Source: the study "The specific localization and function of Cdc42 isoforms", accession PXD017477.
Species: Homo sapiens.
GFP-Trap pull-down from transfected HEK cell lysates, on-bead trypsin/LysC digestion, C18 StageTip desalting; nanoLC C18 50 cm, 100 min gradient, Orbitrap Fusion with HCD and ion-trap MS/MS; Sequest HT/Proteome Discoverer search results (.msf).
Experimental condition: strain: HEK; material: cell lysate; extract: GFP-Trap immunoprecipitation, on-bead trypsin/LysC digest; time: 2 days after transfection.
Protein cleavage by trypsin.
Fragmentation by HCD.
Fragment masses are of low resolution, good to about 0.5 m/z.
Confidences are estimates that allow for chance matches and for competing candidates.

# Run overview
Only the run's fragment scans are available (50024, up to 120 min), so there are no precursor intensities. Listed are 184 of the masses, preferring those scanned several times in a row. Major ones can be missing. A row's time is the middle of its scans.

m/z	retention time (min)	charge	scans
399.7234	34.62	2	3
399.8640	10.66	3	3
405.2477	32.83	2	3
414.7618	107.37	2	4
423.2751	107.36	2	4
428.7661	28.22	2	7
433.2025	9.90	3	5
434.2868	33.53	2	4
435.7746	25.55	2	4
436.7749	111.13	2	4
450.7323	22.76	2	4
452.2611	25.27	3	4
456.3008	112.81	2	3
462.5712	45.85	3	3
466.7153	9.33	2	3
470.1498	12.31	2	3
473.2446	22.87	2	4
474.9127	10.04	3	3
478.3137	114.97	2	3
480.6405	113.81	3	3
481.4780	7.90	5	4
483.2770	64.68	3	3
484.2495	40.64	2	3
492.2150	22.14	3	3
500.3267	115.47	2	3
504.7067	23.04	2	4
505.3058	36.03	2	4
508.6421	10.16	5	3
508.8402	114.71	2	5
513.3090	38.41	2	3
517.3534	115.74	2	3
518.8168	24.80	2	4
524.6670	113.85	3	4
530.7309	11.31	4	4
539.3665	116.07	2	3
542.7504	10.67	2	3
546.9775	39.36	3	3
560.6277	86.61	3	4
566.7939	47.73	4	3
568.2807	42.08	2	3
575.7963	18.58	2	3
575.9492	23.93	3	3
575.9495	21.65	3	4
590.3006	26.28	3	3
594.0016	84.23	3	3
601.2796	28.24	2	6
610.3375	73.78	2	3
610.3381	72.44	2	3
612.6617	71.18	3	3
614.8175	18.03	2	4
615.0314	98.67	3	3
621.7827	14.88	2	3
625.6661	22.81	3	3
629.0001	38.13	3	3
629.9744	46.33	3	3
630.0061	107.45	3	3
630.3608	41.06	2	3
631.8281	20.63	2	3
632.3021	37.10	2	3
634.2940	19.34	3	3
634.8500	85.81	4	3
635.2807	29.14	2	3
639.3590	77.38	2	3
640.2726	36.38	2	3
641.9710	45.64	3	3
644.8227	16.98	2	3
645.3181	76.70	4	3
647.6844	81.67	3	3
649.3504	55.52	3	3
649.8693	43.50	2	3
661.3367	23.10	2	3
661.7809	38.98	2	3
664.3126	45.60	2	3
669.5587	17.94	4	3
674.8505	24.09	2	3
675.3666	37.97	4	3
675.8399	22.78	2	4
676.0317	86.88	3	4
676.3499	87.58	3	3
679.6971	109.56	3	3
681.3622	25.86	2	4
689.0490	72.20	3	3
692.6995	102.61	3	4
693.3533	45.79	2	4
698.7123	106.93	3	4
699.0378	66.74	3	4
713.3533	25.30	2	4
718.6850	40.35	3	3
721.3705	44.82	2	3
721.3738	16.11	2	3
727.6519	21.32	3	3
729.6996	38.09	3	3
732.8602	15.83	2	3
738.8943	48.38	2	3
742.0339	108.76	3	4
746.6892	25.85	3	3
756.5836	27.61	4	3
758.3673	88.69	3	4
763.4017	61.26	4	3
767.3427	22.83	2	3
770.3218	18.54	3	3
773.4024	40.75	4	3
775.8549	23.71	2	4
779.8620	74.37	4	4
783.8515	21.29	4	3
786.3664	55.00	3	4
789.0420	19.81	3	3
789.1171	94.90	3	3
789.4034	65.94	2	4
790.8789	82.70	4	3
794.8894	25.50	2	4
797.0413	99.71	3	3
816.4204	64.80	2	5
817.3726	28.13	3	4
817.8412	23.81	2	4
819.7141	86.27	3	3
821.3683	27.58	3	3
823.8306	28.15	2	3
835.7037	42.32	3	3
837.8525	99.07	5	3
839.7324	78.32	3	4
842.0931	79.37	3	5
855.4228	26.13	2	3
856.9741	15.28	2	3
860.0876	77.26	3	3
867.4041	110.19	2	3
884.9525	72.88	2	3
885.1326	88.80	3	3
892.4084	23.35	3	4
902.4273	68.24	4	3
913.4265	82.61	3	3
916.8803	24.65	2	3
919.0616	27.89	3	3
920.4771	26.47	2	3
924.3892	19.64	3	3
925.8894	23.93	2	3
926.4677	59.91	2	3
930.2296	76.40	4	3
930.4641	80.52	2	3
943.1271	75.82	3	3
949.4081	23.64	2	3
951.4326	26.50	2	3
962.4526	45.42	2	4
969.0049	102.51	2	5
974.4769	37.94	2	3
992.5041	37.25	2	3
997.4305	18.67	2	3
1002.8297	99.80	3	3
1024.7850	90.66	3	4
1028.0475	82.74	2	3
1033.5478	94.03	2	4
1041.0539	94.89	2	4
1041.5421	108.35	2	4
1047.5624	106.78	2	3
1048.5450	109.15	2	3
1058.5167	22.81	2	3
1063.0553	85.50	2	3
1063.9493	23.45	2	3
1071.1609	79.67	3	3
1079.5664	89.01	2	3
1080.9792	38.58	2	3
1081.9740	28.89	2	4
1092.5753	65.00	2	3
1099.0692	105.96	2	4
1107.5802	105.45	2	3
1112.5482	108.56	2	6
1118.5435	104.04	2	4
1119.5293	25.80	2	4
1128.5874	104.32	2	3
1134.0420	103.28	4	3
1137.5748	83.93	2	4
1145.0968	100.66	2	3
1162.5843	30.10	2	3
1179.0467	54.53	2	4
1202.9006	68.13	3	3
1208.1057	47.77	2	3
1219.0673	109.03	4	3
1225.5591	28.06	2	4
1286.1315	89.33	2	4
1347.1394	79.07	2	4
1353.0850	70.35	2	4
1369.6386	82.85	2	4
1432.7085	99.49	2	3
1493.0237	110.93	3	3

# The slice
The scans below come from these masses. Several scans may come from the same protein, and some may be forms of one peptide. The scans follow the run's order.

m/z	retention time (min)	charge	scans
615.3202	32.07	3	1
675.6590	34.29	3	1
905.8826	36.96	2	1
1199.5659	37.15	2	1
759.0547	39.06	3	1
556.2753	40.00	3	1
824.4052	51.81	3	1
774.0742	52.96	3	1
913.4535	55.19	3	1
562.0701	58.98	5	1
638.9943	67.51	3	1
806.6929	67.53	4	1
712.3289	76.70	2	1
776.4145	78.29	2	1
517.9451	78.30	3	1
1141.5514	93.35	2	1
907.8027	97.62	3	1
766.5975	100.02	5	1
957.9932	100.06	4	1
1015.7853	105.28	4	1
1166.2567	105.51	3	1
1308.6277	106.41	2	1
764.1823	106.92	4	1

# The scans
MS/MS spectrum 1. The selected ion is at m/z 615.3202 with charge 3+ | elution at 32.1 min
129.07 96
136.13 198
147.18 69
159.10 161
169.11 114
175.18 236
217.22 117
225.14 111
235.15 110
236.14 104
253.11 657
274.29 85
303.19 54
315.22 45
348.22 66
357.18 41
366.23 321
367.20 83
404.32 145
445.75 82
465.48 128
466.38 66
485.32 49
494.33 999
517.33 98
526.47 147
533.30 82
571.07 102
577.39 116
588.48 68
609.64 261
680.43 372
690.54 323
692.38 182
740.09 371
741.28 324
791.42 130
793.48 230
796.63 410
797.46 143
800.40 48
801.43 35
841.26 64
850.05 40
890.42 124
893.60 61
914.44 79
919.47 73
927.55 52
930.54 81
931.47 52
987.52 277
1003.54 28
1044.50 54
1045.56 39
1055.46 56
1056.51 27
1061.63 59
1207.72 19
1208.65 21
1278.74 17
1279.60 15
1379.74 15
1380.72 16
Putative peptide: DHLVTAYNHLFETKR, 0.99
From: Peptidyl-prolyl cis-trans isomerase FKBP3 (FKBP3, Q00688)
Annotation: immonium Y (136.13), y1 (175.18), a2 (225.14), b2-H2O (235.15), b2 (253.11), y2 (303.19), b3-H2O (348.22), b3 (366.23), b3 isotope (367.20), y3 (404.32), b9-H2O 2+ (517.33), b9 2+ (526.47), y4 (533.30), y14 3+ (577.39), precursor-H2O 3+ (609.64), y5 (680.43), y11 2+ (690.54), y12 2+ (740.09), y6 (793.48), y13 2+ (796.63), b7 (800.40), b8 (914.44), y7 (930.54), y7 isotope (931.47), y8 (1044.50), y8 isotope (1045.56), y9 (1207.72), y10 (1278.74), y10 isotope (1279.60), y11 (1379.74), y11 isotope (1380.72)

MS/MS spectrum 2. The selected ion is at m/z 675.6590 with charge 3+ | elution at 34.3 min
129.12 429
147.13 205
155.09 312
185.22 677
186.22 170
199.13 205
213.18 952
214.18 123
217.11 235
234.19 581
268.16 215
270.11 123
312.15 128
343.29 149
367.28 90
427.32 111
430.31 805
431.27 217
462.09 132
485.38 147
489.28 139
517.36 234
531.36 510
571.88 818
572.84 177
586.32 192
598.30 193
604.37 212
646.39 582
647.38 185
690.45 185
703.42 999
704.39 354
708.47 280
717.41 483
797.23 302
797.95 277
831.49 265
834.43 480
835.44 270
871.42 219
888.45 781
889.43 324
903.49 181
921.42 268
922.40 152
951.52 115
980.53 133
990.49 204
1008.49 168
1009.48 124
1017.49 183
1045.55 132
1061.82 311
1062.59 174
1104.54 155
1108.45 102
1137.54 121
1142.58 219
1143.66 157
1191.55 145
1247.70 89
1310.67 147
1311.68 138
Putative peptide: KGSMISVMSSEGNADTPVSK, 0.99
From: Neurofibromin (NF1, P21359)
Annotation: y1-H2O (129.12), y1 (147.13), y2-NH3 (217.11), y2 (234.19), y4 (430.31), y4 isotope (431.27), a5 (489.28), b5 (517.36), y5 (531.36), b6-H2O (586.32), b6 (604.37), y6 (646.39), y6 isotope (647.38), b14 2+ (690.45), b7 (703.42), b7 isotope (704.39), y7 (717.41), y8 (831.49), b8 (834.43), b8 isotope (835.44), y9-NH3 (871.42), y9 (888.45), y9 isotope (889.43), b9-H2O (903.49), b9 (921.42), b9 isotope (922.40), b10-H2O (990.49), b10 (1008.49), b10 isotope (1009.48), y10 (1017.49), y11 (1104.54), b11 (1137.54), y12 (1191.55)

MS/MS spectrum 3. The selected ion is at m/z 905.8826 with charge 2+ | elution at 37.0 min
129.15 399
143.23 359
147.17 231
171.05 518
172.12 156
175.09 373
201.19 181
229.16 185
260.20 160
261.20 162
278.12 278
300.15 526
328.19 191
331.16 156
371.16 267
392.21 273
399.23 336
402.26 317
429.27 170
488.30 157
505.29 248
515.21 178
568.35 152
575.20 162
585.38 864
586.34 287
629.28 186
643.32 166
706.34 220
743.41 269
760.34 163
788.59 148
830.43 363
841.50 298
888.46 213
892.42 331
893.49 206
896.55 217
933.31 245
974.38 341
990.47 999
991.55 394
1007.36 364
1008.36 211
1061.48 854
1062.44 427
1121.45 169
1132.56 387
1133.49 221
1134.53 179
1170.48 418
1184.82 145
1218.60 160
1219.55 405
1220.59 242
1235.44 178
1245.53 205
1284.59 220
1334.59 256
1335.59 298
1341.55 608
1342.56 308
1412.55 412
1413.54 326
Putative peptide: GNSSMDSAAGCSGTPPICR, 0.90
From: Neurofibromin (NF1, P21359)
Annotation: b2 (172.12), y1 (175.09), y2-H2O (260.20), y2-NH3 (261.20), y2 (278.12), b4-H2O (328.19), y4 (488.30), y5-NH3 (568.35), b6-NH3 (575.20), y5 (585.38), y5 isotope (586.34), y7 (743.41), y8 (830.43), y9 (933.31), y10 (990.47), y10 isotope (991.55), y11 (1061.48), y11 isotope (1062.44), y12 (1132.56), y12 isotope (1133.49), y13 (1219.55), y13 isotope (1220.59), y14 (1334.59)

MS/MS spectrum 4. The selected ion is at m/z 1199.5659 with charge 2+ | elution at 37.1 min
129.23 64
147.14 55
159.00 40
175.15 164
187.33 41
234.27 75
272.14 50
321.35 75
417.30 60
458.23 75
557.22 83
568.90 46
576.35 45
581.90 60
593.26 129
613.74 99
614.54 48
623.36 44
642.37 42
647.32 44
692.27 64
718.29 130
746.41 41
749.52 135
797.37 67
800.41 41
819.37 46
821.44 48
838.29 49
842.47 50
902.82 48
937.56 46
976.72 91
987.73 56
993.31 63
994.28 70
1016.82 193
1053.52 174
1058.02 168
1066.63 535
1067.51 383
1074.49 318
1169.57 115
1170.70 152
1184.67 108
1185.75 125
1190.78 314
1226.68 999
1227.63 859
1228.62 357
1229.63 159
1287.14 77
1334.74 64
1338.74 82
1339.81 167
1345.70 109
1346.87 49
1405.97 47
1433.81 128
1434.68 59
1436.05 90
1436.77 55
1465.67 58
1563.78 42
Putative peptide: VSRMEDTSFPSGGNAIGVNSASSK, 0.99
From: Protein enabled homolog (ENAH, Q8N8S7)
Annotation: y1-H2O (129.23), y1 (147.14), a2 (159.00), b2 (187.33), y2 (234.27), y3 (321.35), y6-NH3 (576.35), y6 (593.26), y7 (692.27), b6 (718.29), y8 (749.52), b7 (819.37), b9 (1053.52), precursor-H2O 2+ (1190.78), b13-NH3 (1334.74), y15 (1345.70), y15 isotope (1346.87), b14 (1465.67)

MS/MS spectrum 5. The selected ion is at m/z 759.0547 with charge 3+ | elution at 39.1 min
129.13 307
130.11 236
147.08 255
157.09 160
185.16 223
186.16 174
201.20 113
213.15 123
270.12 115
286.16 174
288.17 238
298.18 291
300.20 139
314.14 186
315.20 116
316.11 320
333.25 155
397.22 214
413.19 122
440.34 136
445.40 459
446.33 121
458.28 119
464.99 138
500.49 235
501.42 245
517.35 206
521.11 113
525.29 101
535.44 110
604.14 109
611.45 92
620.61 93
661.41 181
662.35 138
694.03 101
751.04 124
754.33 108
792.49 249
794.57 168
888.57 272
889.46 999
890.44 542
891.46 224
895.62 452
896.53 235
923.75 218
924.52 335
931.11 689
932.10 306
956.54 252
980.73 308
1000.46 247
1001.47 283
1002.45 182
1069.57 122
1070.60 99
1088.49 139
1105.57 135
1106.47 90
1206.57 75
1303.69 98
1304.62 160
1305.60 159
Putative peptide: GKEKEVDGLLTSEPMGSPVSSK, 0.99
From: Ataxin-2-like protein (ATXN2L, Q8WWM7)
Annotation: y1-H2O (129.13), y1 (147.08), b3-NH3 (298.18), y9 2+ (445.40), y5 (517.35), b10 2+ (535.44), y12 2+ or y6 (604.14), y7 (661.41), b13 2+ (694.03), y8 (792.49), y9 (889.46), y9 isotope (890.44), b9 (956.54), y19 2+ (980.73), y10-H2O (1000.46), y10-NH3 (1001.47), y10-NH3 isotope (1002.45), b10 (1069.57), b10 isotope (1070.60), y11 (1105.57), y11 isotope (1106.47), y12 (1206.57)

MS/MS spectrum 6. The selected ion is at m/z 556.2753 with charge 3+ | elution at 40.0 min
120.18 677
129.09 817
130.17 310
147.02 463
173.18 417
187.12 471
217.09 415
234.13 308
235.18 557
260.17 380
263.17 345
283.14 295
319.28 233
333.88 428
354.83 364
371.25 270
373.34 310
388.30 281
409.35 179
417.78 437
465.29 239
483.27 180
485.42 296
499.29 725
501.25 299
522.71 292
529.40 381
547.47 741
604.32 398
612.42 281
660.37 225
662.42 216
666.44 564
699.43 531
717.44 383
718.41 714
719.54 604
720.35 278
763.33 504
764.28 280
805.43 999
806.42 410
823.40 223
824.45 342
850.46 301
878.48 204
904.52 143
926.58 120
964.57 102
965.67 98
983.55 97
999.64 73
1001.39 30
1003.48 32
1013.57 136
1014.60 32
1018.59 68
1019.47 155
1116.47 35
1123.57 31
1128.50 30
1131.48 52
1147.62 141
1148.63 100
Putative peptide: FDEKENVSNCIQLK, 0.90
From: Malignant T-cell-amplified sequence 1 (MCTS1, Q9ULC4)
Annotation: immonium F (120.18), y1-H2O (129.09), y1 (147.02), a2 (235.18), y2 (260.17), b2 (263.17), y3-NH3 (371.25), y3 (388.30), y4-H2O (483.27), y4 (501.25), y5 (604.32), y6 (718.41), b6 (763.33), b6 isotope (764.28), y7 (805.43), y7 isotope (806.42), y8 (904.52), y9 (1018.59), y10 (1147.62), y10 isotope (1148.63)

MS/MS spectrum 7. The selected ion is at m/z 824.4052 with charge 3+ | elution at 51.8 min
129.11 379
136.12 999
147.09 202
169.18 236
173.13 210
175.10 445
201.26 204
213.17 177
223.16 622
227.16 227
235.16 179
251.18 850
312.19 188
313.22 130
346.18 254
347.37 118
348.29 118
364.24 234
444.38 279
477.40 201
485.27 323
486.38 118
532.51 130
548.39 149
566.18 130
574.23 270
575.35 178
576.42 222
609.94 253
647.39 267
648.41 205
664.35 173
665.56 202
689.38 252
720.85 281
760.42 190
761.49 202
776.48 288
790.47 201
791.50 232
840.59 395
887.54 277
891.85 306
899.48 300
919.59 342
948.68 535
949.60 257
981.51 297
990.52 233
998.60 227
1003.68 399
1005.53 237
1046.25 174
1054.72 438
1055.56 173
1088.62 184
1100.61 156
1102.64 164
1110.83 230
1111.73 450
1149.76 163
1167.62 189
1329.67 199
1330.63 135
Putative peptide: HLILVVNYSCPNHYEDYVHR, 0.90
From: Probable ATP-dependent RNA helicase DDX46 (DDX46, Q7L014)
Annotation: immonium Y (136.12), y1 (175.10), a2 (223.16), b2 (251.18), y2 (312.19), b3-H2O (346.18), b3 (364.24), b4 (477.40), a5 (548.39), y4 (574.23), b5 (576.42), y10 2+ (665.56), y5 (689.38), b18 3+ (720.85), y12 2+ (760.42), a7 (761.49), b15 2+ (891.85), y15 2+ (948.68), y7 (981.51), y17 2+ (1054.72), y8-H2O (1100.61), y19 2+ (1167.62), y10 (1329.67), y10 isotope (1330.63)

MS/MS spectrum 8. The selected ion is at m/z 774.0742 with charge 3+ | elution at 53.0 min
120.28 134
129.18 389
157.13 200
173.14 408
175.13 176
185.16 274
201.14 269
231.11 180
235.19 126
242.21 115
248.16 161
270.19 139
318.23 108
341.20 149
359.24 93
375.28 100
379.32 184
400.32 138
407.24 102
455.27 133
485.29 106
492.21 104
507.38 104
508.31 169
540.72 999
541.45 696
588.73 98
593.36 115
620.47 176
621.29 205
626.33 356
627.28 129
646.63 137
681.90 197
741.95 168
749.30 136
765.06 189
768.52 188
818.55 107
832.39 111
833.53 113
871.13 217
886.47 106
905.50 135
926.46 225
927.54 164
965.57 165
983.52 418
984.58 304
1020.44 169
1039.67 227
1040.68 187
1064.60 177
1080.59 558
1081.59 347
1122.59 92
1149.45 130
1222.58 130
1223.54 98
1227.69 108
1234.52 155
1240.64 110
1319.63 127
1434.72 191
Putative peptide: IQHQLESEKFPPLFPEGPAR, 0.99
From: DNA polymerase epsilon catalytic subunit A (POLE, Q07864)
Annotation: y1-H2O (157.13), y1 (175.13), b2 (242.21), b6 2+ (375.28), b3 (379.32), y4 (400.32), b4 (507.38), y10 2+ (540.72), b10 2+ (621.29), y6 (626.33), y6 isotope (627.28), b6 (749.30), y8 (886.47), y9-H2O or b8 (965.57), y9 (983.52), y9 isotope (984.58), b19-H2O 2+ (1064.60), y10 (1080.59), y10 isotope (1081.59), b10-H2O (1222.58), b10-H2O isotope (1223.54), y11 (1227.69), b10 (1240.64), b11-H2O (1319.63), b12 (1434.72)

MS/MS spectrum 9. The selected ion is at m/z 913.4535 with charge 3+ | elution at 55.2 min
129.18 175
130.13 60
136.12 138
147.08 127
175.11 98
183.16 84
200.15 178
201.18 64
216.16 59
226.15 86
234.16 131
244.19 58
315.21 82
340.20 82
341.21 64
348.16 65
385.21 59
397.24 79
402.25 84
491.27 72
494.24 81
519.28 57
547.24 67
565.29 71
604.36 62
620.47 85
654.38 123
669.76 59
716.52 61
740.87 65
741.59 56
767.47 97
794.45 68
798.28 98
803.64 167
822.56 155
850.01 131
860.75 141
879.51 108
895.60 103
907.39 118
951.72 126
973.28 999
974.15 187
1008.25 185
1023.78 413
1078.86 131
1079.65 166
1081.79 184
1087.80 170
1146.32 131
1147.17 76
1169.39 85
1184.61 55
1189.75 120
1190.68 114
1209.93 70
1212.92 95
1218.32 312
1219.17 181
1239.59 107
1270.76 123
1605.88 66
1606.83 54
Putative peptide: AQDSYQTPQNPGIVPRPSELYYSK, 0.99
From: Serine/threonine-protein kinase SMG1 (SMG1, Q96Q15)
Annotation: y1-H2O (129.18), immonium Y (136.12), y1 (147.08), b2-NH3 (183.16), b2 (200.15), y2-H2O (216.16), y2 (234.16), b3 (315.21), b4-NH3 (385.21), y3 (397.24), b4 (402.25), b5-H2O (547.24), b5 (565.29), y10 2+ (620.47), y11 2+ (669.76), b14-H2O 2+ (741.59), y14 2+ (803.64), y15 2+ (860.75), y17 2+ (973.28), y18 2+ (1023.78), y19 2+ (1087.80), y20 2+ (1169.39), y21 2+ (1212.92), y10 (1239.59), y14 (1605.88), y14 isotope (1606.83)

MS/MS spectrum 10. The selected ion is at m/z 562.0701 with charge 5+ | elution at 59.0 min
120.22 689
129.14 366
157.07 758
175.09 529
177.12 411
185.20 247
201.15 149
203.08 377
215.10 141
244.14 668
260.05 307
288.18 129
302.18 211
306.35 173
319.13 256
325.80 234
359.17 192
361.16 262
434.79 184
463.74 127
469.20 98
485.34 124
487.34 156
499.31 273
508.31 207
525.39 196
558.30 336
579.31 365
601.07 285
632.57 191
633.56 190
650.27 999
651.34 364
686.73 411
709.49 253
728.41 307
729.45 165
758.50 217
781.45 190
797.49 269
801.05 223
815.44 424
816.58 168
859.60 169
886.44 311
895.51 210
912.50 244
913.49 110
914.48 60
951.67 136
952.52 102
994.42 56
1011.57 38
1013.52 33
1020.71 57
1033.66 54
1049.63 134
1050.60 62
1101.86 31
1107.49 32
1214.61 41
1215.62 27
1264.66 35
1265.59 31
Putative peptide: SDGFPTYHLACVVDDHHMGISHVLR, 0.90
From: Nondiscriminating glutamyl-tRNA synthetase EARS2, mitochondrial (EARS2, Q5JPH6)
Annotation: immonium F (120.22), y1-H2O (157.07), y1 (175.09), b2 (203.08), b3 (260.05), y2 (288.18), y5 2+ (306.35), y9 2+ (525.39), b17 3+ (632.57), b13-H2O 2+ (686.73), y13 2+ (758.50), y7 (781.45), y21 3+ (801.05), y15 2+ (859.60), y8 (912.50), y8 isotope (913.49), y17 2+ (951.67), b18 2+ (1013.52), y9 (1049.63), y9 isotope (1050.60), y19 2+ (1101.86)

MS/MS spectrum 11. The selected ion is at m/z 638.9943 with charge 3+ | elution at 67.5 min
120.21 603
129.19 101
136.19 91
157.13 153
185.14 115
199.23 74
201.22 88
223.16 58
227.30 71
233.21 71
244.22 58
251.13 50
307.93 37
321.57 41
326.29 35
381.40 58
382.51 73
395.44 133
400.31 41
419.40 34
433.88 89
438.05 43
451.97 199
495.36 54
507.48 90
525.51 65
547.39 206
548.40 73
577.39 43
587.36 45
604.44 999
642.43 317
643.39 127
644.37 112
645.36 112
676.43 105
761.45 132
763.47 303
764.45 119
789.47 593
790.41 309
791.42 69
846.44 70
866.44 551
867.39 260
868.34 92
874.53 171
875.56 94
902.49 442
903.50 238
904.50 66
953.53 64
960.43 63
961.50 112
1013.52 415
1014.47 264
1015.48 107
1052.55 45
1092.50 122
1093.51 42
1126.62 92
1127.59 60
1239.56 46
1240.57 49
Putative peptide: RPPSGFFLFCSEFRPK, 0.90
From: High mobility group protein B3 (HMGB3, O15347)
Annotation: immonium F (120.21), a1 or y1-H2O (129.19), y2 (244.22), b7 2+ (395.44), y3 (400.31), y7 2+ (433.88), b8 2+ (451.97), b5 (495.36), y8 2+ (507.48), b9 2+ (525.51), y4 (547.39), y4 isotope (548.40), b6 (642.43), b6 isotope (643.39), y5 (676.43), a7 (761.45), y6 (763.47), y6 isotope (764.45), b7 (789.47), b7 isotope (790.41), y7 (866.44), y7 isotope (867.39), b8 (902.49), b8 isotope (903.50), y8 (1013.52), y8 isotope (1014.47), y9 (1126.62), y9 isotope (1127.59), b11 (1239.56)

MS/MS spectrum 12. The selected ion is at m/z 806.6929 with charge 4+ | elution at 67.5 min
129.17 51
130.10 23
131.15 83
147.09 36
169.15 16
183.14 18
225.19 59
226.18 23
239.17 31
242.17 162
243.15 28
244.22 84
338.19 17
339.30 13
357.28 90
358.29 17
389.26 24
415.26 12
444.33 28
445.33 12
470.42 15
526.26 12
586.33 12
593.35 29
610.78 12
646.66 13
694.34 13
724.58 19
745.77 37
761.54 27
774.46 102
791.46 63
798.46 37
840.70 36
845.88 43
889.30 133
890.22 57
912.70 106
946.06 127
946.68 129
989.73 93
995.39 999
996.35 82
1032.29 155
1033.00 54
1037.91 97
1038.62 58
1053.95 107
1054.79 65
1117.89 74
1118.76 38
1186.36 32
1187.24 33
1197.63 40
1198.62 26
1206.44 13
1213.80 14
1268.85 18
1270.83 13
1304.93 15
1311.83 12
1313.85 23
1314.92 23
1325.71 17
Putative peptide: IQFTSLYHKEEAPASPLRPLYPQISPLK, 0.98
From: Forkhead box protein K1 (FOXK1, P85037)
Annotation: y1-H2O (129.17), y1 (147.09), b2-NH3 (225.19), b2 (242.17), y3 (357.28), y3 isotope (358.29), b3 (389.26), y4 (444.33), y16 3+ (593.35), y20 3+ (745.77), y13 2+ (761.54), y15 2+ (840.70), y16 2+ (889.30), y25 3+ (946.06), y27 3+ (1037.91), y19 2+ (1053.95), y20 2+ (1117.89), y21 2+ (1186.36)

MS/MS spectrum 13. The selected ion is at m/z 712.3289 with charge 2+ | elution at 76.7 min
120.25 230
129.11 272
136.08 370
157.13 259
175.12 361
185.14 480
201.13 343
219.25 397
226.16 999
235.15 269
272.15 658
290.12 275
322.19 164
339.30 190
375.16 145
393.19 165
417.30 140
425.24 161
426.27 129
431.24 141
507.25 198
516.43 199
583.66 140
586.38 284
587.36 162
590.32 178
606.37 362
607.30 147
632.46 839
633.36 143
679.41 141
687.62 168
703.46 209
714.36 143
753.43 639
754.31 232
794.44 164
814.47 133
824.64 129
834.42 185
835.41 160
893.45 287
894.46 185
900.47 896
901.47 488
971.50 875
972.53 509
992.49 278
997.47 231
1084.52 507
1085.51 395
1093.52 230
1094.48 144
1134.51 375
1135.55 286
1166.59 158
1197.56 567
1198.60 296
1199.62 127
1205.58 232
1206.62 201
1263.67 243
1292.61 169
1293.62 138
Putative peptide: MSAYAFFVQTCR, 0.90
From: High mobility group protein B3 (HMGB3, O15347)
Annotation: immonium F (120.25), immonium Y (136.08), y1-H2O (157.13), y1 (175.12), b2-H2O (201.13), b2 (219.25), b3-H2O (272.15), b3 (290.12), a4 (425.24), y4 (507.25), y5 (606.37), y5 isotope (607.30), precursor-H2O 2+ (703.46), y6 (753.43), y6 isotope (754.31), y7 (900.47), y7 isotope (901.47), y8 (971.50), y8 isotope (972.53), y9 (1134.51), y9 isotope (1135.55), y10 (1205.58), y10 isotope (1206.62), y11 (1292.61), y11 isotope (1293.62)

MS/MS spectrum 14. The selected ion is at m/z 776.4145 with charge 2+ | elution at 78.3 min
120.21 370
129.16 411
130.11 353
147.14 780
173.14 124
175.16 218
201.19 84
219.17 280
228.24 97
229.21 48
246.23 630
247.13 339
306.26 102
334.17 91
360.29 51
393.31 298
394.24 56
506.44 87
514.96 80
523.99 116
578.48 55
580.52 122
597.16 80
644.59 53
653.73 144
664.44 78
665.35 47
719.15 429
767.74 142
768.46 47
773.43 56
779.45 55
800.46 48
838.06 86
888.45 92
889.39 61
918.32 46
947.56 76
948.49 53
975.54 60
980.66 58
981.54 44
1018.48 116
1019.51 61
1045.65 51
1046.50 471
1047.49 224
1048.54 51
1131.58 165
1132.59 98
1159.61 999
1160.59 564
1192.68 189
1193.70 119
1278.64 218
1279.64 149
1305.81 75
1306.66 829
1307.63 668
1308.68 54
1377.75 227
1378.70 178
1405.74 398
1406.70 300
Putative peptide: DMLGSLRDSALFVK, 0.99
From: Cdc42 effector protein 4 (CDC42EP4, Q9H3Q1)
Annotation: immonium F (120.21), y1-H2O (129.16), y1 (147.14), a2 (219.17), y2-H2O (228.24), y2 (246.23), b3 (360.29), y3 (393.31), y3 isotope (394.24), y4 (506.44), b10 2+ (523.99), b11 2+ (580.52), y11 2+ (597.16), y12-H2O 2+ (644.59), y12 2+ or b12 2+ (653.73), y6 (664.44), y13 2+ (719.15), precursor-H2O 2+ (767.74), b7 (773.43), y7 (779.45), b8 (888.45), b8 isotope (889.39), a9 (947.56), b9 (975.54), a10 (1018.48), b10 (1046.50), b10 isotope (1047.49), a11 (1131.58), b11 (1159.61), b11 isotope (1160.59), y11 (1192.68), y11 isotope (1193.70), a12 (1278.64), y12 (1305.81), b12 (1306.66), b12 isotope (1307.63), a13 (1377.75), b13 (1405.74), b13 isotope (1406.70)

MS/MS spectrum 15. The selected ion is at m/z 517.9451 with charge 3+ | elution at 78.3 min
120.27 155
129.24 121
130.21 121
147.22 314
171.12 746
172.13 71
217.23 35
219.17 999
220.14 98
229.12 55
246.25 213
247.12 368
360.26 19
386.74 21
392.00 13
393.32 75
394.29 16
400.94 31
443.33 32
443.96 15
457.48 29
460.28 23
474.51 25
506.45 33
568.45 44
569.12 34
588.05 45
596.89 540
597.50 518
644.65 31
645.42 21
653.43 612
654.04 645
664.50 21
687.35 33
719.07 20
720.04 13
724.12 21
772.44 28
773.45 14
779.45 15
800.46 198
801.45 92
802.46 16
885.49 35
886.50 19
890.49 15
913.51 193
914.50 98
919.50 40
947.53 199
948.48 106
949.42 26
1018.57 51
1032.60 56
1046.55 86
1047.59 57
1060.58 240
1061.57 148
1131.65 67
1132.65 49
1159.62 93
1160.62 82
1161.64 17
Same neutral mass as scan 14, in a different charge state and at about the same time. The peaks in common include that scan's b11, y1, y2, y3, y4, y6, y7 and y11 2+.
Putative peptide: DMLGSLRDSALFVK, 0.99
From: Cdc42 effector protein 4 (CDC42EP4, Q9H3Q1)
Annotation: immonium F (120.27), y1-H2O (129.24), y1 (147.22), a2 (219.17), y2 (246.25), b2 (247.12), b3 (360.26), y3 (393.32), y3 isotope (394.29), y4 (506.45), y10 2+ (568.45), y11-H2O 2+ (588.05), y11 2+ (596.89), y12 2+ (653.43), b12 2+ (654.04), y6 (664.50), b7 (773.45), y7 (779.45), a9 (947.53), b10 (1046.55), b10 isotope (1047.59), b11 (1159.62), b11 isotope (1160.62)

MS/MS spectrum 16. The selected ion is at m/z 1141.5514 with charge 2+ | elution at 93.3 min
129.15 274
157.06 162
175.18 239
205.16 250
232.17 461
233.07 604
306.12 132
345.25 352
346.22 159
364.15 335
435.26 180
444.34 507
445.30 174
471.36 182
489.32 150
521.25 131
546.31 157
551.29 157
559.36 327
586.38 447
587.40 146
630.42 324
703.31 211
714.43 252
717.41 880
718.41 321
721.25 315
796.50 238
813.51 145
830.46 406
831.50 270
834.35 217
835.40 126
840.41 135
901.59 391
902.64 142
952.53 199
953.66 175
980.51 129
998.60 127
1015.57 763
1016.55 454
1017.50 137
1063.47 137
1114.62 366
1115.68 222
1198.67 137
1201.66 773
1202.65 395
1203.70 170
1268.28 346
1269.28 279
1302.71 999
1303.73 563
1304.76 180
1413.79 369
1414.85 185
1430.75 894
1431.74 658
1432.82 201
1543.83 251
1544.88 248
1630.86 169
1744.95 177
Putative peptide: TMMACGGSIQTSVNALSADVLGR, 0.90
From: T-complex protein 1 subunit eta (CCT7, Q99832)
Annotation: y1-H2O (157.06), y1 (175.18), a2 (205.16), y2 (232.17), b2 (233.07), y3 (345.25), b3 (364.15), b4 (435.26), y4 (444.34), y4 isotope (445.30), y5 (559.36), y6 (630.42), y7 (717.41), y7 isotope (718.41), b8-H2O (721.25), y8-NH3 (813.51), y8 (830.46), y8 isotope (831.50), b9-H2O (834.35), b9-H2O isotope (835.40), y9 (901.59), y9 isotope (902.64), b10 (980.51), y10-NH3 (998.60), y10 (1015.57), y10 isotope (1016.55), b11-H2O (1063.47), y11 (1114.62), y11 isotope (1115.68), y12 (1201.66), y12 isotope (1202.65), y13 (1302.71), y13 isotope (1303.73), y14-NH3 (1413.79), y14-NH3 isotope (1414.85), y14 (1430.75), y14 isotope (1431.74), y15 (1543.83), y15 isotope (1544.88), y16 (1630.86), y18 (1744.95)

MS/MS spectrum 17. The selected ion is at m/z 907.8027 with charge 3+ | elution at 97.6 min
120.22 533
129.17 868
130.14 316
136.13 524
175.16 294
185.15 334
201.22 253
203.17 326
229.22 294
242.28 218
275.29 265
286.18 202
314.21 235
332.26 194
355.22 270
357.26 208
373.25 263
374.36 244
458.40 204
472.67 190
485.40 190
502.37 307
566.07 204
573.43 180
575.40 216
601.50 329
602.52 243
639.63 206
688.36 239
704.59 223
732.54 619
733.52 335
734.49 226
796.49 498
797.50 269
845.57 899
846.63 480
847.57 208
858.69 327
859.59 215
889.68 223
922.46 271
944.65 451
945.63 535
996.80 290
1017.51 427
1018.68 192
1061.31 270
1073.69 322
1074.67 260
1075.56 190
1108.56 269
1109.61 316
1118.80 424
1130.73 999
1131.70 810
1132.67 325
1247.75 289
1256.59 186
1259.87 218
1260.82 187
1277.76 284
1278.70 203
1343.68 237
Putative peptide: LDGSLDEYLSLQEQLTDVEKLQGK, 0.99
From: Serine/threonine-protein kinase SMG1 (SMG1, Q96Q15)
Annotation: y1-H2O (129.17), immonium Y (136.13), a2 (201.22), b2 (229.22), b3 (286.18), y3-H2O (314.21), y3 (332.26), b4-H2O (355.22), b4 (373.25), y10 2+ (566.07), y5 (573.43), b6 (601.50), b13 2+ (732.54), b14 2+ (796.49), y15 2+ (858.69), y17 2+ (996.80), y9 (1017.51), y9 isotope (1018.68), y18 2+ (1061.31), y19 2+ (1118.80), y10 (1130.73), y10 isotope (1131.70), b22 2+ (1259.87)

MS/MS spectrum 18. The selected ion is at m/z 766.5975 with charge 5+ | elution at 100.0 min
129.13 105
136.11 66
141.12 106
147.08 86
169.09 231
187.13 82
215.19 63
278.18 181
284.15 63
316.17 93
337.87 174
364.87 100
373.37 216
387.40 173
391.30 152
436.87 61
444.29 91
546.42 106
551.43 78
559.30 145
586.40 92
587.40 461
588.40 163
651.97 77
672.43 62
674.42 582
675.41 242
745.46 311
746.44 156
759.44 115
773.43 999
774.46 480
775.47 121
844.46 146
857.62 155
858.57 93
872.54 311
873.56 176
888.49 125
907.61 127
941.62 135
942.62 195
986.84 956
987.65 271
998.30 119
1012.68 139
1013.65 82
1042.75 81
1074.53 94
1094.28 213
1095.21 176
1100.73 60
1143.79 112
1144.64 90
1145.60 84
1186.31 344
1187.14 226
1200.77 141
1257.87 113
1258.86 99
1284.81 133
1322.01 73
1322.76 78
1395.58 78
Putative peptide: FRLEQVVPAFQDLVYGWNRHEVASVEGDPVIMK, 0.99
From: Nondiscriminating glutamyl-tRNA synthetase EARS2, mitochondrial (EARS2, Q5JPH6)
Annotation: y1-H2O (129.13), immonium Y (136.11), y1 (147.08), y2 (278.18), b5 2+ (337.87), b6 2+ (387.40), y3 (391.30), b7 2+ (436.87), b4 (546.42), y5 (587.40), y5 isotope (588.40), b5 (674.42), b5 isotope (675.41), a6 (745.46), y7 (759.44), b6 (773.43), b6 isotope (774.46), b7 (872.54), b7 isotope (873.56), y8 (888.49), a8 (941.62), y26 3+ (986.84), y18 2+ or a9 (1012.68), y10 (1074.53), y19 2+ (1094.28), y20 2+ (1143.79), y11 (1145.60), y22 2+ (1257.87), y23 2+ (1322.01), y24 2+ (1395.58)

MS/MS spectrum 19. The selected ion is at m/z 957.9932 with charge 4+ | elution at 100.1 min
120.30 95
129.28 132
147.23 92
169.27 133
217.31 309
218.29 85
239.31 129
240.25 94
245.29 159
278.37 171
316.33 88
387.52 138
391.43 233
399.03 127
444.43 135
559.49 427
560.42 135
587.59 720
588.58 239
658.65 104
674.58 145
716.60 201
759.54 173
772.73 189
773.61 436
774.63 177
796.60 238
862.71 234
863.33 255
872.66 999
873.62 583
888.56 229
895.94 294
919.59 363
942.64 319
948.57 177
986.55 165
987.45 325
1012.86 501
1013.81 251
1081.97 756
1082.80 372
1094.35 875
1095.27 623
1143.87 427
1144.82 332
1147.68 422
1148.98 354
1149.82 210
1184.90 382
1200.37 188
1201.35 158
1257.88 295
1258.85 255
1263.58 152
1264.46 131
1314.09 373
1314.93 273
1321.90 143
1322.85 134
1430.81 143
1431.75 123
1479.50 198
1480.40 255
Same neutral mass as scan 18, in a different charge state and at about the same time. Recurring here: that scan's y3, y5, y7, y8, y19 2+, y20 2+, y22 2+ and y23 2+.
Putative peptide: FRLEQVVPAFQDLVYGWNRHEVASVEGDPVIMK, 0.99
From: Nondiscriminating glutamyl-tRNA synthetase EARS2, mitochondrial (EARS2, Q5JPH6)
Annotation: immonium F (120.30), y1-H2O (129.28), y1 (147.23), y2 (278.37), b6 2+ (387.52), y3 (391.43), y5 (587.59), y5 isotope (588.58), b11 2+ (658.65), b5 (674.58), y7 (759.54), b13 2+ (772.73), b6 (773.61), b6 isotope (774.63), b21 3+ (862.71), b7 (872.66), b7 isotope (873.62), y8 (888.56), b22 3+ (895.94), b23 3+ (919.59), b24 3+ or y25-H2O 3+ (948.57), y9 (987.45), y18 2+ (1012.86), b28 3+ or b18 2+ (1081.97), y19 2+ (1094.35), y20 2+ (1143.87), b31 3+ (1184.90), y21 2+ (1200.37), y22 2+ (1257.88), y23 2+ (1321.90), b12 or y25 2+ (1430.81), y26 2+ (1479.50)

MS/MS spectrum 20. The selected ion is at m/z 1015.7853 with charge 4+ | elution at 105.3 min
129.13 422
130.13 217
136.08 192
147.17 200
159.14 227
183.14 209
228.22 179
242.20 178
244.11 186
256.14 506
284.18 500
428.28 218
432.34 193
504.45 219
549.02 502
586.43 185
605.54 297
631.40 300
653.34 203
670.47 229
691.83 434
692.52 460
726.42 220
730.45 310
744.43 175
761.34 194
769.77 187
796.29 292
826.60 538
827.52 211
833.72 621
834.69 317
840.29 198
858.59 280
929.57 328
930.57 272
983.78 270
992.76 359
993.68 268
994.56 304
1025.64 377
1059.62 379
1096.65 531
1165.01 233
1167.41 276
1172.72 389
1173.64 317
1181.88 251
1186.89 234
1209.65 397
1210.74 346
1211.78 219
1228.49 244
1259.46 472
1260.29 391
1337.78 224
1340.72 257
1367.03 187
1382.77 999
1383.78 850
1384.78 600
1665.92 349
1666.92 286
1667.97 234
Putative peptide: KGAGNPQASTLALQSNITQCLLGQPWPLNEAQVQASVVK, 0.90
From: Treacle protein (TCOF1, Q13428)
Annotation: y1-H2O or b3 2+ (129.13), y1 (147.17), immonium W (159.14), y2-H2O (228.22), b5 (428.28), y4 (432.34), b12 2+ (549.02), b13 2+ (605.54), y6 (631.40), b7 (653.34), y13 2+ (691.83), y7 (730.45), b17 2+ (826.60), y15 2+ (833.72), y8 (858.59), y9 (929.57), b20-H2O 2+ (983.78), b20 2+ (992.76), b11 (1025.64), b12 (1096.65), y11 (1172.72), y11 isotope (1173.64), b13 (1209.65), b13 isotope (1210.74), b14 (1337.78), y13 (1382.77), y13 isotope (1383.78), y15 (1665.92), y15 isotope (1666.92)

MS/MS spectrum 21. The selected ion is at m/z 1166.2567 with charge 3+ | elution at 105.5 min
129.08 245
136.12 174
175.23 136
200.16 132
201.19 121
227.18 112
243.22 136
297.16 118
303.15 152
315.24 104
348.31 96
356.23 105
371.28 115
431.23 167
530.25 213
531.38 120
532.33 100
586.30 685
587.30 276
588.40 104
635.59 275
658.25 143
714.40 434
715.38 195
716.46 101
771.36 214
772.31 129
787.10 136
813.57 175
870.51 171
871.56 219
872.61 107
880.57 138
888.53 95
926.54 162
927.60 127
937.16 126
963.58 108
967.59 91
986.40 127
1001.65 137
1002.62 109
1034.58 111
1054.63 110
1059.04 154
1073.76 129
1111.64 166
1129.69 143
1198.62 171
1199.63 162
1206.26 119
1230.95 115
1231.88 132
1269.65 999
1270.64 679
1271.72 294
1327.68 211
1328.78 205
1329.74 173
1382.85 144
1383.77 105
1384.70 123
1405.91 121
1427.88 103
Putative peptide: SLSSFESGKFVECTEQLELLPGENINLLAGGSK, 0.90
From: Serine/threonine-protein kinase SMG1 (SMG1, Q96Q15)
Annotation: y1-H2O (129.08), y4 (348.31), y13 2+ (635.59), b16-H2O 2+ (871.56), b16 2+ (880.57), b17 2+ (937.16), y10 (986.40), b18 2+ (1001.65), y13 (1269.65), y13 isotope (1270.64), y14 (1382.85), y14 isotope (1383.77), b13-NH3 (1384.70)

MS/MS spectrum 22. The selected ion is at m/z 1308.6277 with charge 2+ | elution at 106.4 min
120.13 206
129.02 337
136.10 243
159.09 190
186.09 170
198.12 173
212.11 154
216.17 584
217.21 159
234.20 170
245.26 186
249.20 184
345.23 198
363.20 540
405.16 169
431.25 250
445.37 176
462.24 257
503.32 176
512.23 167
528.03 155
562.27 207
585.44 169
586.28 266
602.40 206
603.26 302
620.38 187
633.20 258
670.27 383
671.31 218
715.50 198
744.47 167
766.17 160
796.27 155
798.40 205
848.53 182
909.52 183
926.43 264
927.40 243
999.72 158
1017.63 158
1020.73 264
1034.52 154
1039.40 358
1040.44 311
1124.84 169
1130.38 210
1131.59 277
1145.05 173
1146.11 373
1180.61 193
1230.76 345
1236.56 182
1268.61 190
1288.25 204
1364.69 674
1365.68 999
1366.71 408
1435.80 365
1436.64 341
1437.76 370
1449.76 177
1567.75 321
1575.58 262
Putative peptide: NTFVGTPFWMAPEVIQQSAYDSK, 0.99
From: Serine/threonine-protein kinase 26 (STK26, Q9P289)
Annotation: immonium F (120.13), y1-H2O (129.02), immonium Y (136.10), immonium W (159.09), b2-H2O (198.12), b2 (216.17), y2 (234.20), b3-H2O (345.23), b3 (363.20), b4 (462.24), y4 (512.23), b6-H2O (602.40), b6-NH3 (603.26), b6 (620.38), y6 (670.27), y6 isotope (671.31), y7 (798.40), y8 (926.43), y9 (1039.40), y12 (1364.69), y13 (1435.80), y13 isotope (1436.64)

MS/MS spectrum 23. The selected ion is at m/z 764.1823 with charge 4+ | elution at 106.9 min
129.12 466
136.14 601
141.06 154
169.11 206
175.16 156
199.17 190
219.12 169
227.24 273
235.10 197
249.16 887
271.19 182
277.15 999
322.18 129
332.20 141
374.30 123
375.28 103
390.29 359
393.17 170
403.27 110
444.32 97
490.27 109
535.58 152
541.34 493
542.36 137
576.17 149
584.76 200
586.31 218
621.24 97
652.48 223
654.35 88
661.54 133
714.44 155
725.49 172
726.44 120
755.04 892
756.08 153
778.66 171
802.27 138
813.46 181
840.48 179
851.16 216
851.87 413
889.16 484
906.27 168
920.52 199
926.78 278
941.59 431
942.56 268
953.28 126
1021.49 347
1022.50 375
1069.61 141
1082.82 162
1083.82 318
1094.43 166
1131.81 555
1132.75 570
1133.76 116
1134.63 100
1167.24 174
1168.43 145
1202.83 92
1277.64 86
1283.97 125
Putative peptide: LYILFAAPPEKDILWDVKTDALPGVLR, 0.99
From: Leucine--tRNA ligase, mitochondrial (LARS2, Q15031)
Annotation: immonium Y (136.14), y1 (175.16), a2 (249.16), y2-NH3 or y5 2+ (271.19), b2 (277.15), b3 (390.29), y4 (444.32), y10 2+ (535.58), y5 (541.34), y5 isotope (542.36), y6 (654.35), y7 (725.49), y20 3+ (755.04), y21 3+ (778.66), y22 3+ (802.27), y8 (840.48), y24 3+ (889.16), y16 2+ (906.27), y25 3+ (926.78), y9 (941.59), y9 isotope (942.56), y10 (1069.61), y20 2+ (1131.81), y21 2+ (1167.24), y22 2+ (1202.83), y12 (1283.97)

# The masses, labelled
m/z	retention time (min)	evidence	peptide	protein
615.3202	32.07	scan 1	DHLVTAYNHLFETKR	FKBP3
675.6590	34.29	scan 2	KGSMISVMSSEGNADTPVSK	NF1
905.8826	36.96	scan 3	GNSSMDSAAGCSGTPPICR	NF1
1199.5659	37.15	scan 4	VSRMEDTSFPSGGNAIGVNSASSK	ENAH
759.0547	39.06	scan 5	GKEKEVDGLLTSEPMGSPVSSK	ATXN2L
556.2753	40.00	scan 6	FDEKENVSNCIQLK	MCTS1
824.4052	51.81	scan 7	HLILVVNYSCPNHYEDYVHR	DDX46
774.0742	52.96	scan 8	IQHQLESEKFPPLFPEGPAR	POLE
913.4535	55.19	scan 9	AQDSYQTPQNPGIVPRPSELYYSK	SMG1
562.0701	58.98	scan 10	SDGFPTYHLACVVDDHHMGISHVLR	EARS2
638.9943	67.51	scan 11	RPPSGFFLFCSEFRPK	HMGB3
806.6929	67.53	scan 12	IQFTSLYHKEEAPASPLRPLYPQISPLK	FOXK1
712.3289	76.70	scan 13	MSAYAFFVQTCR	HMGB3
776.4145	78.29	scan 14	DMLGSLRDSALFVK	CDC42EP4
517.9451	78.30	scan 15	DMLGSLRDSALFVK	CDC42EP4
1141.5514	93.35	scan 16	TMMACGGSIQTSVNALSADVLGR	CCT7
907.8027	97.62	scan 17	LDGSLDEYLSLQEQLTDVEKLQGK	SMG1
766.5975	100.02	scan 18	FRLEQVVPAFQDLVYGWNRHEVASVEGDPVIMK	EARS2
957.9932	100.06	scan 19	FRLEQVVPAFQDLVYGWNRHEVASVEGDPVIMK	EARS2
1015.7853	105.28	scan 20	KGAGNPQASTLALQSNITQCLLGQPWPLNEAQVQASVVK	TCOF1
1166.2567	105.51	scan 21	SLSSFESGKFVECTEQLELLPGENINLLAGGSK	SMG1
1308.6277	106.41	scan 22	NTFVGTPFWMAPEVIQQSAYDSK	STK26
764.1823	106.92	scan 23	LYILFAAPPEKDILWDVKTDALPGVLR	LARS2

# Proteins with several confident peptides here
- Scans 2 and 3: 2 peptides of Neurofibromin (NF1, P21359). These scans cover residues 663-681 and 874-893 of its 2839 residues.
- Scans 9, 17 and 21: 3 peptides of Serine/threonine-protein kinase SMG1 (SMG1, Q96Q15). These scans cover residues 1233-1265, 2233-2256 and 2488-2511 of its 3661 residues.
- Scans 10, 18 and 19: 2 peptides of Nondiscriminating glutamyl-tRNA synthetase EARS2, mitochondrial (EARS2, Q5JPH6). These scans cover residues 189-246 of its 523 residues.
- Scans 11 and 13: 2 peptides of High mobility group protein B3 (HMGB3, O15347). These scans cover residues 13-24 and 95-110 of its 200 residues.